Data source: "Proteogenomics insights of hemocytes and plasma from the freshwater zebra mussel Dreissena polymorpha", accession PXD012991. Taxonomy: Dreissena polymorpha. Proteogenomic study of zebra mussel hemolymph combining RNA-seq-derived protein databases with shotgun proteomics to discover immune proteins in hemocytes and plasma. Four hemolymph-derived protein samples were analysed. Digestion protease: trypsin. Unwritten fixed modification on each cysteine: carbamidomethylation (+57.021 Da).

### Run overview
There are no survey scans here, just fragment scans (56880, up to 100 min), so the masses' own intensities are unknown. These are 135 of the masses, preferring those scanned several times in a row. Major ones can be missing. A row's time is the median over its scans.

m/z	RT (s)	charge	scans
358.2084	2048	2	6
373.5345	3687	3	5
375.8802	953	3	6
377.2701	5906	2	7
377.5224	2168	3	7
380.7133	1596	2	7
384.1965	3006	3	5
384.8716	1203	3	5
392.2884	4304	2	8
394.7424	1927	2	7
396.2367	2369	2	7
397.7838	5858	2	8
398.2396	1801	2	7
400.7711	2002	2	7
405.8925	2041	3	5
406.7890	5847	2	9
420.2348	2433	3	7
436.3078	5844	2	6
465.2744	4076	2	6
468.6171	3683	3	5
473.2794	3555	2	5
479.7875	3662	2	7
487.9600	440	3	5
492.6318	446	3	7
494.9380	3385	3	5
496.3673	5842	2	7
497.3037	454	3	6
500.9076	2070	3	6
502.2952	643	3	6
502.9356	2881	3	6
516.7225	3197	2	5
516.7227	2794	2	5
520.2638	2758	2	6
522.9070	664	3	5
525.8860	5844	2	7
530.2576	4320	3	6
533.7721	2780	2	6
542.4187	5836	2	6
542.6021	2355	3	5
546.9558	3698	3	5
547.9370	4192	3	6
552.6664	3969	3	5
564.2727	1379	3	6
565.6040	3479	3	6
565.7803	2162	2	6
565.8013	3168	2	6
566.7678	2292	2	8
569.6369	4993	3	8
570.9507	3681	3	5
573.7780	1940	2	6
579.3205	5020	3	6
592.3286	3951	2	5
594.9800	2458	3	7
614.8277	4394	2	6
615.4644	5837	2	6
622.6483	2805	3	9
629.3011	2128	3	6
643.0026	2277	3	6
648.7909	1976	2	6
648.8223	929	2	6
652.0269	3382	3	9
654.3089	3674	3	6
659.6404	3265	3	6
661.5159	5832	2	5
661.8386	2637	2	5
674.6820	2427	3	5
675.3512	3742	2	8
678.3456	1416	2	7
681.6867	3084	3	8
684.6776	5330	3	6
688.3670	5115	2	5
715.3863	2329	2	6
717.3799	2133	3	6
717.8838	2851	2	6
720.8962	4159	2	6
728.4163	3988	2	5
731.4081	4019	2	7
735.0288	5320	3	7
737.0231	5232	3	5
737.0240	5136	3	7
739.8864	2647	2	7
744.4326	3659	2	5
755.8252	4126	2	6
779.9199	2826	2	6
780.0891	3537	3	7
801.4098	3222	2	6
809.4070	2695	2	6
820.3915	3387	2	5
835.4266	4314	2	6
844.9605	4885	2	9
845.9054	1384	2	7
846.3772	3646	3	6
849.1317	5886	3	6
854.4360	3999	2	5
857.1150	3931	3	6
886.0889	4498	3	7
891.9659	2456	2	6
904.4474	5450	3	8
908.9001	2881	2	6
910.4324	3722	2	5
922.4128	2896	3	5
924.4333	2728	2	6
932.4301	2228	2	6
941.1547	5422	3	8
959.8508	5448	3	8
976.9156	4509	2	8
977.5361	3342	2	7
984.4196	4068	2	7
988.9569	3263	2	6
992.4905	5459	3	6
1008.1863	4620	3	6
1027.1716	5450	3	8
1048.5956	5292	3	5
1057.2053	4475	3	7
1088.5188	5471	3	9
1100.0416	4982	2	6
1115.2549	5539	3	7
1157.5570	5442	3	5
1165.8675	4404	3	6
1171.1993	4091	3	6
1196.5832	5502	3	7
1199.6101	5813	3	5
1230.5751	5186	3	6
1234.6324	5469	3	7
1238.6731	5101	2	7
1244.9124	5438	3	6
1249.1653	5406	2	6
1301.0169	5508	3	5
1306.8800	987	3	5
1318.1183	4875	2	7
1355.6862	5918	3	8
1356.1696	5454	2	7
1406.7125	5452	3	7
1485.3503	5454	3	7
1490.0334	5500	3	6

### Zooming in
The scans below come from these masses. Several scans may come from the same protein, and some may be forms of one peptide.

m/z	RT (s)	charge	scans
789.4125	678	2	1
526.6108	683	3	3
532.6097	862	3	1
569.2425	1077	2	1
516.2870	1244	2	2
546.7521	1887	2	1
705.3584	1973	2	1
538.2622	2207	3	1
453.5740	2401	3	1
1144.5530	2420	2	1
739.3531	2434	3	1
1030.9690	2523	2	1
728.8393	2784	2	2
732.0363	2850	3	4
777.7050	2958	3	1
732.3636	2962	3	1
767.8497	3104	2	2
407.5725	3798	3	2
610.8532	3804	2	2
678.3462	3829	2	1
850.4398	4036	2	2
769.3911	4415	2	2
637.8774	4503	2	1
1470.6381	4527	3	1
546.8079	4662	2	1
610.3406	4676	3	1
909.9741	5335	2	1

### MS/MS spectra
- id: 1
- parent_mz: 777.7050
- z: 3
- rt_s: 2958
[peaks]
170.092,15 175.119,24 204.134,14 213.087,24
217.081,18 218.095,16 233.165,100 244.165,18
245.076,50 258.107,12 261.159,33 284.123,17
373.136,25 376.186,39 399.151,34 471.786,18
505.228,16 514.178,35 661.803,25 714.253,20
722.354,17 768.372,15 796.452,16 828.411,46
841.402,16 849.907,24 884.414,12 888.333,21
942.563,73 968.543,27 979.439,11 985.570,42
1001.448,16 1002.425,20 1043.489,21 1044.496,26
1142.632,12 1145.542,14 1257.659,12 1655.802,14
Identified fragments: none made
Assignment: no reliable match

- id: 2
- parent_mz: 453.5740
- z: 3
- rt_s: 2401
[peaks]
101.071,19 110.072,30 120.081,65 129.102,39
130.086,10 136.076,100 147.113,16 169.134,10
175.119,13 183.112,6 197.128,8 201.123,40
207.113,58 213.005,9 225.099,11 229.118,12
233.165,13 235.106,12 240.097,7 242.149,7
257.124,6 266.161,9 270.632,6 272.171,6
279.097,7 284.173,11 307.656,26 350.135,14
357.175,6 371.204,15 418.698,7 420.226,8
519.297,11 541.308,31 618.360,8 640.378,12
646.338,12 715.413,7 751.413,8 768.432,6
Identified fragments: 147.113 y1 +K, 284.173 y2 +H, 371.204 y3 +S, 541.308 y5 +GI, 640.378 y6 +V, 768.432 y7 +Q, 235.106 b2 +AY, 350.135 b3 +D, 129.102 y1-18, 130.086 y1-17, 266.161 y2-18, 751.413 y7-17, 207.113 a2, 183.112 int(IS-18), 201.123 int(IS), 225.099 int(SH), 229.118 int(DL), 242.149 int(LQ), 257.124 int(QQ), 279.097 int(YD), 357.175 int(DLQ), 101.071 immonium Q, 110.072 immonium H, 136.076 immonium Y
Assignment: AYDLQQVGISHK
Certainty: high
Source protein: RING-type E3 ubiquitin transferase (DPMN_004161, A0A9D4MPV5)

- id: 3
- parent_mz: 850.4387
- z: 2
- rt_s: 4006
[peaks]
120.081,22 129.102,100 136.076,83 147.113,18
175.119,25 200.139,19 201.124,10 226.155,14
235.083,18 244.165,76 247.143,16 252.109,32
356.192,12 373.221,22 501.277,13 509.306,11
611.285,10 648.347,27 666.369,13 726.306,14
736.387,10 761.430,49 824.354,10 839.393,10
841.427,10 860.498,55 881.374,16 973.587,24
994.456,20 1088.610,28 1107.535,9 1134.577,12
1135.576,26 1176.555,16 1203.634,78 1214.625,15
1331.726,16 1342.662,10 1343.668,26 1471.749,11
Identified fragments: 147.113 y1 +K, 244.165 y2 +P, 252.109 b2 +NH, 824.354 b7, 881.374 b8 +G, 994.456 b9 +I, 1107.535 b10 +L, 129.102 y1-18, 226.155 y2-18, 235.083 b2-17, 1176.555 b11-18, 841.427 precursor-18^2, 136.076 immonium Y
Assignment: NHDETNLGILSYVPK
Certainty: high
Source protein: RING-type E3 ubiquitin transferase (DPMN_004161, A0A9D4MPV5)
Looks chimeric with: FGYKDDIVLFQPTR (2+), giving 175.119 y1, 373.221 y3, 501.277 y4, 611.285 b5, 648.347 y5, 726.306 b6, 761.430 y6, 839.393 b7, 860.498 y7, 973.587 y8, 1088.610 y9, 1203.634 y10, 1331.726 y11

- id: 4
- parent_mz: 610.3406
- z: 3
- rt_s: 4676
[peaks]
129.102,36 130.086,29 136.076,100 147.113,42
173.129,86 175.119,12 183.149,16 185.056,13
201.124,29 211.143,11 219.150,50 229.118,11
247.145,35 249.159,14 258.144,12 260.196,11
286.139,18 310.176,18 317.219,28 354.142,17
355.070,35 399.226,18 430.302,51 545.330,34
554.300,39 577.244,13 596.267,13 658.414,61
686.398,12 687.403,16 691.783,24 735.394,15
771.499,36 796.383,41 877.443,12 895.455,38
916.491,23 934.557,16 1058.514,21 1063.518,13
Identified fragments: none made
Assignment: no reliable match

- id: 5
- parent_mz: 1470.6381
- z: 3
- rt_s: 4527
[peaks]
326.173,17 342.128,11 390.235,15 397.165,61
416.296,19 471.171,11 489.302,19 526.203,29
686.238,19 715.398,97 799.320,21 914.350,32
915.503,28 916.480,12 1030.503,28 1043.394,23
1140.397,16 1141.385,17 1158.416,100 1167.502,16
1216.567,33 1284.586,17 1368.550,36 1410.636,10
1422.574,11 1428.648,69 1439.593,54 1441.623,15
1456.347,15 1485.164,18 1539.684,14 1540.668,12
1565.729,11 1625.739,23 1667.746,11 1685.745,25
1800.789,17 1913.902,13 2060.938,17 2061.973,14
Identified fragments: 390.235 y3 +KDK, 489.302 y4 +V, 715.398 y6 +PE, 1030.503 y9 +DAE, 1216.567 y11 +AD, 1428.648 y13 +PD, 1685.745 y15 +EQ, 1800.789 y16 +D, 2060.938 y18 +FL, 1485.164 y25^2, 1625.739 y28^2 +PIA, 397.165 b3 +CHV, 526.203 b4 +E, 686.238 b5 +C, 799.320 b6 +L, 914.350 b7 +D, 1043.394 b8 +E, 1158.416 b9 +D, 1368.550 b11 +PI, 1439.593 b12 +A, 1410.636 y13-18, 1539.684 y14-17, 1667.746 y15-18, 1140.397 b9-18, 326.173 int(DPI), 342.128 int(EDP), 471.171 int(PEDE)
Assignment: CHVECLDEDPIAPEDEFYKFLDEQPDADDAEPEVKDK with an M+2 precursor
Certainty: high
Source protein: Actin-modulator (DPMN_121119, A0A9D4GPX7)

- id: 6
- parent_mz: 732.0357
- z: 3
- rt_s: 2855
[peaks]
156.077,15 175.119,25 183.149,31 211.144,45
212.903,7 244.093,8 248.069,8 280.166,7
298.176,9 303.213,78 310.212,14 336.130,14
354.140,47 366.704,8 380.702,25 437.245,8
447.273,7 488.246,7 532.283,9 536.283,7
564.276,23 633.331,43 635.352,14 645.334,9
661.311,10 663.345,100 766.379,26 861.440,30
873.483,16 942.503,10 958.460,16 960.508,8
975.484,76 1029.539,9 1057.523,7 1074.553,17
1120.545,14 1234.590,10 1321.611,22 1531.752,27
Identified fragments: 175.119 y1 +R, 303.213 y2 +K, 532.283 y4 +ND, 633.331 y5 +T, 366.704 y6^2 +V, 861.440 y7 +E, 975.484 y8 +N, 488.246 y8^2, 1074.553 y9 +V, 1234.590 y10 +C, 1321.611 y11 +S, 661.311 y11^2, 1531.752 y13 +PI, 766.379 y13^2, 354.140 b3 +TDH, 564.276 b5 +PL, 663.345 b6 +V, 380.702 b7^2 +P, 873.483 b8 +I, 437.245 b8^2, 960.508 b9 +S, 1120.545 b10 +C, 958.460 y8-17, 1057.523 y9-17, 336.130 b3-18, 645.334 b6-18, 942.503 b9-18, 536.283 a5, 635.352 a6, 183.149 int(PL-28), 211.144 int(PL), 244.093 int(NE), 248.069 int(SC), 280.166 int(PIS-18), 298.176 int(PIS), 310.212 int(PLV), 447.273 int(HPLV)
Assignment: TDHPLVPISCVNEVTNDKR
Certainty: high
Source protein: Actin-modulator (DPMN_121119, A0A9D4GPX7)

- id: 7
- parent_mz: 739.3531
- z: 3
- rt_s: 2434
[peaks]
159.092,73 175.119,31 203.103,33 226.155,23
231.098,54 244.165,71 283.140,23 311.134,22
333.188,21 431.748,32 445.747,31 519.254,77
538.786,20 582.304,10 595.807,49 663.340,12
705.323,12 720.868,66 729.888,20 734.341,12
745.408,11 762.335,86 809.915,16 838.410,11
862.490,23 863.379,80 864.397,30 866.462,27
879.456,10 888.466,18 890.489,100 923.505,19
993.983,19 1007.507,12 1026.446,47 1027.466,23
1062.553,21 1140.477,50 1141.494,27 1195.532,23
Identified fragments: 175.119 y1 +R, 333.188 y3 +TG, 519.254 y5 +GE, 705.323 y7 +AD, 762.335 y8 +G, 863.379 y9 +T, 1026.446 y10 +Y, 1140.477 y11 +N, 231.098 b2 +TE, 890.489 b8, 445.747 b8^2, 538.786 b9^2 +W, 595.807 b10^2 +N, 203.103 a2, 862.490 a8, 159.092 immonium W
Assignment: TEVIRGPHWNYTGADGETGR
Certainty: high
Source protein: RING-type E3 ubiquitin transferase (DPMN_004161, A0A9D4MPV5)

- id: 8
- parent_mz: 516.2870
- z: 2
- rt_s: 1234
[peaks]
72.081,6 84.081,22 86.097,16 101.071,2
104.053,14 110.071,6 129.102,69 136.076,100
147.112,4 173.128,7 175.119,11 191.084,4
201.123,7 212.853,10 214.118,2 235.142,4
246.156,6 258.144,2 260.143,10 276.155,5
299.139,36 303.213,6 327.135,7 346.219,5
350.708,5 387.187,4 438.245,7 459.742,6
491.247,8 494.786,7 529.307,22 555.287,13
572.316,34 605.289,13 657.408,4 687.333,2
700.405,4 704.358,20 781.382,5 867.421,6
Identified fragments: 175.119 y1 +R, 346.219 y2 +K(carb), 572.316 y4 +PE, 700.405 y5 +K, 350.708 y5^2, 459.742 y7^2 +SM, 201.123 b2 +LS, 555.287 y4-17, 173.128 a2, 84.081 immonium K-17, 86.097 immonium L/I, 104.053 immonium M
Assignment: LSMKPEK(carb)R
Certainty: fairly high
Source protein: Actin-modulator (DPMN_121119, A0A9D4GPX7)

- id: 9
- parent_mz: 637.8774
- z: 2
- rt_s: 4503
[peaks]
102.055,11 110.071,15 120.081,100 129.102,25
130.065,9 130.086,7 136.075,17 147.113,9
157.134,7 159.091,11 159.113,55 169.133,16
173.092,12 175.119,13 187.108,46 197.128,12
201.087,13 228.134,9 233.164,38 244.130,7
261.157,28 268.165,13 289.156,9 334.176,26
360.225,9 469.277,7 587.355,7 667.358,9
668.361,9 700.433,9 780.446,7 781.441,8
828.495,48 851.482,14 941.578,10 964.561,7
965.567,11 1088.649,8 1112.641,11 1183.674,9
Identified fragments: 147.113 y1 +K, 261.157 y2 +N, 360.225 y3 +V, 587.355 y5 +NL, 700.433 y6 +L, 828.495 y8 +GA, 941.578 y9 +I, 1088.649 y10 +F, 187.108 b2 +SV, 334.176 b3 +F, 129.102 y1-18, 130.086 y1-17, 244.130 y2-17, 159.113 a2, 228.134 int(LN), 120.081 immonium F
Assignment: SVFIGALNLVNK
Certainty: high
Source protein: Son of sevenless (DPMN_095605, A0A9D4R3Z7)

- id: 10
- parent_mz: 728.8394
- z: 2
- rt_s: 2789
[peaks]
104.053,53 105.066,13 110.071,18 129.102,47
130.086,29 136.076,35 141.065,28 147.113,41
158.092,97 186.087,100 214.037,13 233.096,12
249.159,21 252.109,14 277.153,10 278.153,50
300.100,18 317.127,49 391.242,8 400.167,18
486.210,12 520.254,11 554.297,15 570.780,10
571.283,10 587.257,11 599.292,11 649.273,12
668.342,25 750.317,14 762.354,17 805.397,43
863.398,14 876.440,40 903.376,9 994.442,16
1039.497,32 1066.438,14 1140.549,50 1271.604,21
Identified fragments: 147.113 y1 +K, 278.153 y2 +M, 554.297 y4 +YL, 668.342 y5 +N, 805.397 y6 +H, 876.440 y7 +A, 1039.497 y8 +Y, 520.254 y8^2, 1140.549 y9 +T, 570.780 y9^2, 186.087 b2 +NA, 317.127 b3 +M, 903.376 b8, 1066.438 b9 +Y, 129.102 y1-18, 130.086 y1-17, 300.100 b3-17, 400.167 b4-18, 158.092 a2, 233.096 int(MT), 249.159 int(YL-28), 252.109 int(HN), 277.153 int(YL), 486.210 int(YAHN), 104.053 immonium M, 110.071 immonium H, 136.076 immonium Y, 571.283 y9^2 iso1
Assignment: NAMTYAHNYLMK
Certainty: high
Source protein: Actin-modulator (DPMN_121119, A0A9D4GPX7)

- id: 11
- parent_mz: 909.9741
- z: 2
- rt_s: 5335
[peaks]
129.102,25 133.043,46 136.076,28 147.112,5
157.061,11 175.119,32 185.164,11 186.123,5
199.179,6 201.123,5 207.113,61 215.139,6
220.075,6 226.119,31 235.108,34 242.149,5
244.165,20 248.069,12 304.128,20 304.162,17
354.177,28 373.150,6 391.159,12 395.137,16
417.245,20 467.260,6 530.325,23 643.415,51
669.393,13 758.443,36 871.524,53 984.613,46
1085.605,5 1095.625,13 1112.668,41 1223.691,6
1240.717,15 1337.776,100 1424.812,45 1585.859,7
Identified fragments: 175.119 y1 +R, 304.162 y2 +E, 417.245 y3 +I, 530.325 y4 +L, 643.415 y5 +L, 758.443 y6 +D, 871.524 y7 +L, 984.613 y8 +L, 1112.668 y9 +Q, 1240.717 y10 +Q, 1337.776 y11 +P, 669.393 y11^2, 1424.812 y12 +S, 235.108 b2 +SF, 395.137 b3 +C, 1223.691 y10-17, 207.113 a2, 220.075 int(CS-28), 226.119 int(PQ), 242.149 int(QL), 248.069 int(CS), 354.177 int(PQQ), 467.260 int(PQQL), 133.043 immonium C(cam)
Assignment: SFCSPQQLLDLLIER
Certainty: high
Source protein: Son of sevenless (DPMN_095605, A0A9D4R3Z7)

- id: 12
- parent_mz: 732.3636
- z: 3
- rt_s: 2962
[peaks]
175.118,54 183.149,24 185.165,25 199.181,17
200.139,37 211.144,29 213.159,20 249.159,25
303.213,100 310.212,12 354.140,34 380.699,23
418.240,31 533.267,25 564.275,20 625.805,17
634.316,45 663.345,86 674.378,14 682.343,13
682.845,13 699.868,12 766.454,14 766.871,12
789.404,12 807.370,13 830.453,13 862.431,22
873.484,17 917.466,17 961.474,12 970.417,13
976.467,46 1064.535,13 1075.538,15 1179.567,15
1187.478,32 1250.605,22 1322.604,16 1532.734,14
Compared with scan 6, this peptide measures about 0.98 Da heavier. Recurring here: that scan's b3, b5, b6, b7^2, b8, y1 and y2. Shifted by that mass: scan 6's y4 to 533.267, y5 to 634.316, y7 to 862.431, y8 to 976.467, y9 to 1075.538.
Identified fragments: 175.118 y1 +R, 303.213 y2 +K, 418.240 y3 +D, 533.267 y4 +N(deam), 634.316 y5 +T, 862.431 y7 +EV, 976.467 y8 +N, 1075.538 y9 +V, 1322.604 y11 +SC, 1532.734 y13 +PI, 766.871 y13^2, 354.140 b3 +TDH, 564.275 b5 +PL, 663.345 b6 +V, 380.699 b7^2 +P, 873.484 b8 +I, 183.149 int(PL-28), 185.165 int(LV-28), 211.144 int(PL), 213.159 int(LV), 310.212 int(PLV)
Assignment: TDHPLVPISCVNEVTN(deam)DKR
Certainty: high
Source protein: Actin-modulator (DPMN_121119, A0A9D4GPX7)

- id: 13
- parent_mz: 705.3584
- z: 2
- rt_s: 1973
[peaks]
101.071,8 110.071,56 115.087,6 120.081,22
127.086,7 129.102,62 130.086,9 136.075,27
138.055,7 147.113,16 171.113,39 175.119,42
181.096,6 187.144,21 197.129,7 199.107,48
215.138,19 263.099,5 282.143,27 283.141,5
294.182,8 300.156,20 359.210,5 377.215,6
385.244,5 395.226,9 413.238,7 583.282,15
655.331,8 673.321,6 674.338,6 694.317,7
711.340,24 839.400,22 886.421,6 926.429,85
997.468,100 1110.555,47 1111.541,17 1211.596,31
Identified fragments: 175.119 y1 +R, 583.282 y5, 711.340 y6 +Q, 839.400 y7 +Q, 926.429 y8 +S, 997.468 y9 +A, 1110.555 y10 +L, 1211.596 y11 +T, 199.107 b2 +TP, 300.156 b3 +T, 413.238 b4 +L, 694.317 y6-17, 181.096 b2-18, 282.143 b3-18, 395.226 b4-18, 171.113 a2, 385.244 a4, 187.144 int(TL-28), 197.129 int(TL-18), 215.138 int(TL), 101.071 immonium Q, 136.075 immonium Y
Assignment: TPTLASQQSAYSR
Certainty: high
Source protein: Son of sevenless (DPMN_095605, A0A9D4R3Z7)

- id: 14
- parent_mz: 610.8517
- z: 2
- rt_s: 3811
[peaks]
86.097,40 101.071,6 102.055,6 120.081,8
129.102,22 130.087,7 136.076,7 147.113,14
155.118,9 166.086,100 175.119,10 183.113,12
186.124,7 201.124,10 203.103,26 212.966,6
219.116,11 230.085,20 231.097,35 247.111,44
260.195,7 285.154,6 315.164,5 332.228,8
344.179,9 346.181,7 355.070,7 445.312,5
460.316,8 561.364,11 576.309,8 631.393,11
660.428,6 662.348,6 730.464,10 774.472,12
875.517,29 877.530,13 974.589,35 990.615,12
Identified fragments: 147.113 y1 +K, 332.228 y3 +GK, 445.312 y4 +I, 631.393 y5 +W, 730.464 y6 +V, 877.530 y7 +F, 990.615 y8 +L, 231.097 b2 +TE, 344.179 b3 +L, 129.102 y1-18, 130.087 y1-17, 203.103 a2, 86.097 immonium L/I, 102.055 immonium E, 120.081 immonium F
Assignment: TELFVWIGKK
Certainty: fairly high
Source protein: Actin-modulator (DPMN_121119, A0A9D4GPX7)

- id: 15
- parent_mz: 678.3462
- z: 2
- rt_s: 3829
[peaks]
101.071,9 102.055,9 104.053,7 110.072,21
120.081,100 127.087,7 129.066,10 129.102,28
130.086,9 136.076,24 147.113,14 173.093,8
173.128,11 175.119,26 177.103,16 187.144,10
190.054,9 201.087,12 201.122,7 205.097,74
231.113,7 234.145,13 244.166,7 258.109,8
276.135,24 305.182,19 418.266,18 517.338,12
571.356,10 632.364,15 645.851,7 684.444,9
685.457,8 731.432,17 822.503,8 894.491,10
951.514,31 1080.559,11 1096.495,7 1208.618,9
Identified fragments: 147.113 y1 +K, 234.145 y2 +S, 305.182 y3 +A, 418.266 y4 +I, 517.338 y5 +V, 632.364 y6 +D, 731.432 y7 +V, 894.491 y8 +Y, 951.514 y9 +G, 1080.559 y10 +E, 1208.618 y12 +GA, 205.097 b2 +FG, 276.135 b3 +A, 129.102 y1-18, 130.086 y1-17, 177.103 a2, 101.071 int(GA-28), 129.066 int(GA), 173.093 int(AE-28), 201.087 int(AE), 258.109 int(GAE), 102.055 immonium E, 120.081 immonium F, 136.076 immonium Y
Assignment: FGAEGYVDVIASK
Certainty: high
Source protein: RING-type E3 ubiquitin transferase (DPMN_004161, A0A9D4MPV5)

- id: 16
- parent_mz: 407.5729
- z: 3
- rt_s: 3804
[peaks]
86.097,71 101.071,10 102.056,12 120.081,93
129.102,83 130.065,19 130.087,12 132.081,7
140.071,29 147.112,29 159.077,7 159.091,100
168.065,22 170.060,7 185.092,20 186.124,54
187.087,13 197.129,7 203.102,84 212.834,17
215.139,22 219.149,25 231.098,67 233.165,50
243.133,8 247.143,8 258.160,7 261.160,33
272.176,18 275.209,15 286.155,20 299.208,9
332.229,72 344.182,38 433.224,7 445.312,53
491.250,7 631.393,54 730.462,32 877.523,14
The same neutral mass as scan 14, at another charge and at about the same time. Recurring here: scan 14's b2, b3, y1, y3, y4, y5, y6 and y7.
Identified fragments: 147.112 y1 +K, 275.209 y2 +K, 332.229 y3 +G, 445.312 y4 +I, 631.393 y5 +W, 730.462 y6 +V, 877.523 y7 +F, 231.098 b2 +TE, 344.182 b3 +L, 491.250 b4 +F, 129.102 y1-18, 130.087 y1-17, 203.102 a2, 186.124 int(GK), 215.139 int(EL-28), 219.149 int(FV-28), 233.165 int(LF-28), 243.133 int(EL), 247.143 int(FV), 258.160 int(VW-28), 261.160 int(LF), 286.155 int(VW), 299.208 int(IGK), 433.224 int(FVW), 86.097 immonium L/I, 102.056 immonium E, 120.081 immonium F, 159.091 immonium W
Assignment: TELFVWIGKK
Certainty: high
Source protein: Actin-modulator (DPMN_121119, A0A9D4GPX7)

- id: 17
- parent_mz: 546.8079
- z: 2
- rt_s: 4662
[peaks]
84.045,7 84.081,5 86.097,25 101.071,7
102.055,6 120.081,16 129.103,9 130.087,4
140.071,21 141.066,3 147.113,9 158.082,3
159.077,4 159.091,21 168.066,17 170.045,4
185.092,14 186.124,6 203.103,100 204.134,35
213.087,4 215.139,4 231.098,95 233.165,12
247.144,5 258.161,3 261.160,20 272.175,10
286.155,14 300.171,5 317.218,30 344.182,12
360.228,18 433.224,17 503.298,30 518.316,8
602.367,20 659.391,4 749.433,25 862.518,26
Compared with scan 14, the neutral mass is about 128.09 Da lighter. Recurring here: scan 14's b2, b3 and y1. Moved by the same mass: that scan's y3 to 204.134 (y2 here), y4 to 317.218 (y3 here), y5 to 503.298 (y4 here), y6 to 602.367 (y5 here), y7 to 749.433 (y6 here).
Identified fragments: 147.113 y1 +K, 204.134 y2 +G, 317.218 y3 +I, 503.298 y4 +W, 602.367 y5 +V, 749.433 y6 +F, 862.518 y7 +L, 231.098 b2 +TE, 344.182 b3 +L, 129.103 y1-18, 130.087 y1-17, 186.124 y2-18, 213.087 b2-18, 203.103 a2, 233.165 int(LF-28), 247.144 int(FV), 258.161 int(VW-28), 261.160 int(LF), 272.175 int(WI-28), 286.155 int(VW), 300.171 int(WI), 360.228 int(LFV), 433.224 int(FVW), 84.045 immonium E-18, 84.081 immonium K-17, 86.097 immonium L/I, 102.055 immonium E, 120.081 immonium F, 159.091 immonium W
Assignment: TELFVWIGK
Certainty: high
Source protein: Actin-modulator (DPMN_121119, A0A9D4GPX7)

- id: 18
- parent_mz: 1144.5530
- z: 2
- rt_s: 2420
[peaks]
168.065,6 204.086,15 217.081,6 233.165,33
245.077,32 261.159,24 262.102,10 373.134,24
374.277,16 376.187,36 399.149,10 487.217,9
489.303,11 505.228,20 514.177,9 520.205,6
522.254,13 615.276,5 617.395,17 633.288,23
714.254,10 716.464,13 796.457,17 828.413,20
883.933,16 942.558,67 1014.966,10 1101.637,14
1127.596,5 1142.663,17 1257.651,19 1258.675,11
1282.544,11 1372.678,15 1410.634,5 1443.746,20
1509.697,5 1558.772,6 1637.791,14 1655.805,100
Identified fragments: 374.277 y3 +KVK, 489.303 y4 +D, 617.395 y5 +K, 716.464 y6 +V, 942.558 y8 +PE, 1142.663 y10 +AE, 1257.651 y11 +D, 1372.678 y12 +D, 1443.746 y13 +A, 1558.772 y14 +D, 1655.805 y15 +P, 828.413 y15^2, 261.159 b2 +FL, 376.187 b3 +D, 505.228 b4 +E, 633.288 b5 +Q, 1637.791 y15-18, 883.933 y16-17^2, 487.217 b4-18, 615.276 b5-18, 233.165 a2, 217.081 int(DE-28), 245.077 int(DE), 373.134 int(DEQ), 399.149 int(PDAD), 514.177 int(PDADD)
Assignment: FLDEQPDADDAEPEVKDKVK
Certainty: high
Source protein: Actin-modulator (DPMN_121119, A0A9D4GPX7)

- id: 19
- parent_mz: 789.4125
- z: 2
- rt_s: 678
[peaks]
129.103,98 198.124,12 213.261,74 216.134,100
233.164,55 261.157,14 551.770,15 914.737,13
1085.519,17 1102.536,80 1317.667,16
Identified fragments: 1102.536 y9, 551.770 y9^2, 261.157 b2 +FI, 1317.667 b11, 129.103 y1-18, 1085.519 y9-17, 233.164 a2
Assignment: FISKPDEDKKENK
Certainty: fairly high
Source protein: RING-type E3 ubiquitin transferase (DPMN_004161, A0A9D4MPV5)

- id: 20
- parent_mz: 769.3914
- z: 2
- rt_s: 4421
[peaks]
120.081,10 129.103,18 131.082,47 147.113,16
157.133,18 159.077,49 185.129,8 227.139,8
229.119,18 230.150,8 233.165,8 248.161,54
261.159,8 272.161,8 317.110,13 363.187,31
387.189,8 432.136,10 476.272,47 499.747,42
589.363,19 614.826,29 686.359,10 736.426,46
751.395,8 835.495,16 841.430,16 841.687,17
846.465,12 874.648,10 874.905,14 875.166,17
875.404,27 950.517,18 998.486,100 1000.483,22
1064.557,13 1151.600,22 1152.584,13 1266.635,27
Identified fragments: 147.113 y1 +K, 248.161 y2 +T, 363.187 y3 +D, 476.272 y4 +L, 589.363 y5 +I, 736.426 y6 +F, 835.495 y7 +V, 950.517 y8 +D, 1064.557 y9 +N, 1151.600 y10 +S, 1266.635 y11 +D, 159.077 b2 +SA, 272.161 b3 +L, 387.189 b4 +D, 129.103 y1-18, 230.150 y2-18, 131.082 a2, 157.133 int(AL-28), 185.129 int(AL), 229.119 int(LD), 233.165 int(FI-28), 261.159 int(FI), 317.110 int(DSN), 432.136 int(DSND), 120.081 immonium F
Assignment: SALDSNDVFILDTK
Certainty: high
Source protein: Actin-modulator (DPMN_121119, A0A9D4GPX7)

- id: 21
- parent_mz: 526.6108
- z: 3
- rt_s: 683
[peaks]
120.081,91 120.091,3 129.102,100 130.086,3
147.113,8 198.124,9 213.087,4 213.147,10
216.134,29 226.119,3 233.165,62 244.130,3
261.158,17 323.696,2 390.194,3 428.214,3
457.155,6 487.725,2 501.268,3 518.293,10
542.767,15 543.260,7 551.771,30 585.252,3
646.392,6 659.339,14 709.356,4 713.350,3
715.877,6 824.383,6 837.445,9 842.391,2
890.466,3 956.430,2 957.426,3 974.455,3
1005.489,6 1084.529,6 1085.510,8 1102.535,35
Same neutral mass as scan 19, at another charge and at about the same time. The peaks in common include that scan's b2, y9 and y9^2.
Identified fragments: 147.113 y1 +K, 390.194 y3 +EN, 518.293 y4 +K, 646.392 y5 +K, 323.696 y5^2, 890.466 y7 +ED, 1005.489 y8 +D, 1102.535 y9 +P, 551.771 y9^2, 715.877 y12^2 +ISK, 261.158 b2 +FI, 659.339 b11^2, 129.102 y1-18, 130.086 y1-17, 244.130 y2-17, 501.268 y4-17, 1084.529 y9-18, 1085.510 y9-17, 542.767 y9-18^2, 543.260 y9-17^2, 233.165 a2, 198.124 int(SK-18), 213.087 int(PD), 216.134 int(SK), 428.214 int(SKPD), 457.155 int(PDED), 585.252 int(PDEDK), 713.350 int(PDEDKK), 120.081 immonium F
Assignment: FISKPDEDKKENK
Certainty: high
Source protein: RING-type E3 ubiquitin transferase (DPMN_004161, A0A9D4MPV5)

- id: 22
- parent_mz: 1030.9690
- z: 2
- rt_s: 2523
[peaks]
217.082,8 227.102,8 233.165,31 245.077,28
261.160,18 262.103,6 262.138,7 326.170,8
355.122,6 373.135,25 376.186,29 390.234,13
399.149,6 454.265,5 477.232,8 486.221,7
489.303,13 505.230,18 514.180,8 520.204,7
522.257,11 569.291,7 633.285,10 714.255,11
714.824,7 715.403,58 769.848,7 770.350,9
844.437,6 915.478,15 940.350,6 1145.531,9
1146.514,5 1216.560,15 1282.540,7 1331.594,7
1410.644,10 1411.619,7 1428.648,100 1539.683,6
Against scan 18, this peptide measures about 227.17 Da lighter. The peaks in common include scan 18's b2, b3, b4 and b5. Shifted by that mass: scan 18's y4 to 262.138 (y2 here), y5 to 390.234 (y3 here), y6 to 489.303 (y4 here), y8 to 715.403 (y6 here), y10 to 915.478 (y8 here).
Identified fragments: 262.138 y2 +DK, 390.234 y3 +K, 489.303 y4 +V, 715.403 y6 +PE, 844.437 y7 +E, 915.478 y8 +A, 1145.531 y10 +DD, 1216.560 y11 +A, 1331.594 y12 +D, 1428.648 y13 +P, 714.824 y13^2, 261.160 b2 +FL, 376.186 b3 +D, 505.230 b4 +E, 633.285 b5 +Q, 1410.644 y13-18, 1411.619 y13-17, 1539.683 y14-17, 769.848 y14-18^2, 770.350 y14-17^2, 233.165 a2, 477.232 a4, 217.082 int(DE-28), 227.102 int(EP), 245.077 int(DE), 326.170 int(PEV), 355.122 int(DEQ-18), 373.135 int(DEQ), 399.149 int(PDAD), 454.265 int(PEVK), 486.221 int(LDEQ), 514.180 int(PDADD), 569.291 int(PEVKD)
Assignment: FLDEQPDADDAEPEVKDK
Certainty: high
Source protein: Actin-modulator (DPMN_121119, A0A9D4GPX7)

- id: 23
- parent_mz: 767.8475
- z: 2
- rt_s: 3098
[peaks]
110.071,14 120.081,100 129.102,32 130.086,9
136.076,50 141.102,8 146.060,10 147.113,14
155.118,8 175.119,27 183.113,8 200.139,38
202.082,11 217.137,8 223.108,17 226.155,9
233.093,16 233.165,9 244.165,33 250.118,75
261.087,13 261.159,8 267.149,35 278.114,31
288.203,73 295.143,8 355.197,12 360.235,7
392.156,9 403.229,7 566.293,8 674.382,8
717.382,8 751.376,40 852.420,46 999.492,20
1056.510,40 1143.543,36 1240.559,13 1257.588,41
Identified fragments: 175.119 y1 +R, 288.203 y2 +L, 403.229 y3 +D, 566.293 y4 +Y, 751.376 y6 +GQ, 852.420 y7 +T, 999.492 y8 +F, 1056.510 y9 +G, 1143.543 y10 +S, 1257.588 y11 +N, 278.114 b2 +NY, 392.156 b3 +N, 1240.559 y11-17, 261.087 b2-17, 250.118 a2, 202.082 int(NS), 120.081 immonium F, 136.076 immonium Y
Assignment: NYNSGFTGQYDLR
Certainty: high
Source protein: RING-type E3 ubiquitin transferase (DPMN_004161, A0A9D4MPV5)

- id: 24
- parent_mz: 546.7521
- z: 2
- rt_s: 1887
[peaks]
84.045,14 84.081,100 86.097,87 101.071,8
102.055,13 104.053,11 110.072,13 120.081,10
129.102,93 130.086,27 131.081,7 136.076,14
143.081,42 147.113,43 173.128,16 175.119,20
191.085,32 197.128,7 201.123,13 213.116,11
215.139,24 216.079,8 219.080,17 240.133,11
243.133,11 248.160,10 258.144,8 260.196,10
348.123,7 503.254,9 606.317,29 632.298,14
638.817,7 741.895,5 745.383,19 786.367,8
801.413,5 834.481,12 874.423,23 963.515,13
Identified fragments: 175.119 y1 +R, 503.254 y4 +QAE, 632.298 y5 +E, 745.383 y6 +L, 874.423 y7 +E, 219.080 b2 +SM, 348.123 b3 +E, 191.085 a2, 84.045 immonium E-18, 86.097 immonium L/I, 101.071 immonium Q, 102.055 immonium E, 104.053 immonium M
Assignment: SMELEQAER
Certainty: high
Source protein: Matrin-type domain-containing protein (DPMN_152151, A0A9D4FKS7)

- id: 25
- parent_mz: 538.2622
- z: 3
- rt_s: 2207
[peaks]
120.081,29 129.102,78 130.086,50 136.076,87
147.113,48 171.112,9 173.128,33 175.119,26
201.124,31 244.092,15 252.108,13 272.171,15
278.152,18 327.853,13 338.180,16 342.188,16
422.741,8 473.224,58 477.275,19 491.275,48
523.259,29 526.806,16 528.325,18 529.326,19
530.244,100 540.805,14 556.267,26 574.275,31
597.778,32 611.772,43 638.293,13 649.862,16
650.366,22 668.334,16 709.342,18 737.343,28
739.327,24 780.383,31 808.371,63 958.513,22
Compared with scan 10, this peptide measures about 156.10 Da heavier. Recurring here: that scan's y1, y2 and y5. Moved by the same mass: that scan's b2 to 342.188 (b3 here), b3 to 473.224 (b4 here).
Identified fragments: 147.113 y1 +K, 278.152 y2 +M, 668.334 y5 +NYL, 342.188 b3 +RNA, 473.224 b4 +M, 574.275 b5 +T, 737.343 b6 +Y, 808.371 b7 +A, 530.244 b9^2 +HN, 611.772 b10^2 +Y, 129.102 y1-18, 130.086 y1-17, 556.267 b5-18, 709.342 a6, 780.383 a7, 252.108 int(HN), 136.076 immonium Y
Assignment: RNAMTYAHNYLMK
Certainty: high
Source protein: Actin-modulator (DPMN_121119, A0A9D4GPX7)

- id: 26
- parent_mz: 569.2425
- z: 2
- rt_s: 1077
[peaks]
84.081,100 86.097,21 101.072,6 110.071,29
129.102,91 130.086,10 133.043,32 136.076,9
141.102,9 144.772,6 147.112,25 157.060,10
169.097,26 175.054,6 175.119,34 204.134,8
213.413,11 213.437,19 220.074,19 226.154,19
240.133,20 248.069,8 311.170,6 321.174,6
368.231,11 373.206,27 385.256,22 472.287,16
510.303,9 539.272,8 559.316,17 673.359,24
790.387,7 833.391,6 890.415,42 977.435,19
Identified fragments: 175.119 y1 +R, 385.256 y3 +PI, 472.287 y4 +S, 559.316 y5 +S, 673.359 y6 +N, 833.391 y7 +C, 890.415 y8 +G, 977.435 y9 +S, 248.069 b2 +CS, 368.231 y3-17, 133.043 a1, 220.074 a2, 86.097 immonium L/I
Assignment: CSGCNSSPIR
Certainty: high
Source protein: RING-type E3 ubiquitin transferase (DPMN_004161, A0A9D4MPV5)

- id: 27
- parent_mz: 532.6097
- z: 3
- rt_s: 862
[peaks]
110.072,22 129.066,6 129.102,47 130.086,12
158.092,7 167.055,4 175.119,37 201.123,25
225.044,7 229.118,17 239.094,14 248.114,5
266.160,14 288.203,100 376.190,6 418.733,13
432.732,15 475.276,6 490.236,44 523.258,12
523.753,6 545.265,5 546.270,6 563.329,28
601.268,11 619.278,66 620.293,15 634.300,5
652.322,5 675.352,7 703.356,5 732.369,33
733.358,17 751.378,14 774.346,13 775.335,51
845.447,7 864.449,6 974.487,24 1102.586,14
Identified fragments: 175.119 y1 +R, 490.236 y4 +SNN, 619.278 y5 +E, 732.369 y6 +I, 845.447 y7 +I, 974.487 y8 +E, 1102.586 y9 +K, 229.118 b2 +VE, 751.378 b6, 376.190 b6^2, 864.449 b7 +I, 432.732 b7^2, 158.092 y1-17, 601.268 y5-18, 675.352 y11-18^2, 733.358 b6-18, 201.123 a2, 266.160 int(HK), 523.258 int(EQHK), 110.072 immonium H
Assignment: VEQHKEIIESNNR
Certainty: high
Source protein: SMC hinge domain-containing protein (DPMN_168913, A0A9D4F629)

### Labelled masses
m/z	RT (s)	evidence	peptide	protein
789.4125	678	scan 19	FISKPDEDKKENK	RING-type E3 ubiquitin transferase (A0A9D4MPV5)
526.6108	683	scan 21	FISKPDEDKKENK	RING-type E3 ubiquitin transferase (A0A9D4MPV5)
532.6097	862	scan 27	VEQHKEIIESNNR	SMC hinge domain-containing protein (A0A9D4F629)
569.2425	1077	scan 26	CSGCNSSPIR	RING-type E3 ubiquitin transferase (A0A9D4MPV5)
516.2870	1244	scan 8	LSMKPEK(carb)R	Actin-modulator (A0A9D4GPX7)
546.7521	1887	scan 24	SMELEQAER	Matrin-type domain-containing protein (A0A9D4FKS7)
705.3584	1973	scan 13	TPTLASQQSAYSR	Son of sevenless (A0A9D4R3Z7)
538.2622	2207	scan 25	RNAMTYAHNYLMK	Actin-modulator (A0A9D4GPX7)
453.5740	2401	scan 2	AYDLQQVGISHK	RING-type E3 ubiquitin transferase (A0A9D4MPV5)
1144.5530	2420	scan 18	FLDEQPDADDAEPEVKDKVK	Actin-modulator (A0A9D4GPX7)
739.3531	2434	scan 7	TEVIRGPHWNYTGADGETGR	RING-type E3 ubiquitin transferase (A0A9D4MPV5)
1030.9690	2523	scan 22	FLDEQPDADDAEPEVKDK	Actin-modulator (A0A9D4GPX7)
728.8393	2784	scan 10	NAMTYAHNYLMK	Actin-modulator (A0A9D4GPX7)
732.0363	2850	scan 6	TDHPLVPISCVNEVTNDKR	Actin-modulator (A0A9D4GPX7)
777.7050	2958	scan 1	unknown	-
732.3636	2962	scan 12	TDHPLVPISCVNEVTN(deam)DKR	Actin-modulator (A0A9D4GPX7)
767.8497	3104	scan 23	NYNSGFTGQYDLR	RING-type E3 ubiquitin transferase (A0A9D4MPV5)
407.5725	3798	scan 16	TELFVWIGKK	Actin-modulator (A0A9D4GPX7)
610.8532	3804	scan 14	TELFVWIGKK	Actin-modulator (A0A9D4GPX7)
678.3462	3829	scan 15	FGAEGYVDVIASK	RING-type E3 ubiquitin transferase (A0A9D4MPV5)
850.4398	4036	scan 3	NHDETNLGILSYVPK	RING-type E3 ubiquitin transferase (A0A9D4MPV5)
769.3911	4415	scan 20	SALDSNDVFILDTK	Actin-modulator (A0A9D4GPX7)
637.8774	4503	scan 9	SVFIGALNLVNK	Son of sevenless (A0A9D4R3Z7)
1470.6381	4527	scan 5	CHVECLDEDPIAPEDEFYKFLDEQPDADDAEPEVKDK with an M+2 precursor	Actin-modulator (A0A9D4GPX7)
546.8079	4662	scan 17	TELFVWIGK	Actin-modulator (A0A9D4GPX7)
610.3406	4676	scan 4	unknown	-
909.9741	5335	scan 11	SFCSPQQLLDLLIER	Son of sevenless (A0A9D4R3Z7)

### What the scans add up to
- Scans 2, 3, 7, 15, 19, 21, 23 and 26: 7 peptides of RING-type E3 ubiquitin transferase (DPMN_004161, A0A9D4MPV5). These scans cover residues 75-89, 107-131, 134-143, 203-222, 255-267 and 447-459 of its 498 residues.
- Scans 5, 6, 8, 10, 12, 14, 16, 17, 18, 20, 22 and 25: 10 peptides of Actin-modulator (DPMN_121119, A0A9D4GPX7). These scans cover residues 234-272, 284-291, 298-321 and 328-359 of its 366 residues.
- Scans 9, 11 and 13: 3 peptides of Son of sevenless (DPMN_095605, A0A9D4R3Z7). These scans cover residues 18-29, 633-647 and 1215-1227 of its 1306 residues.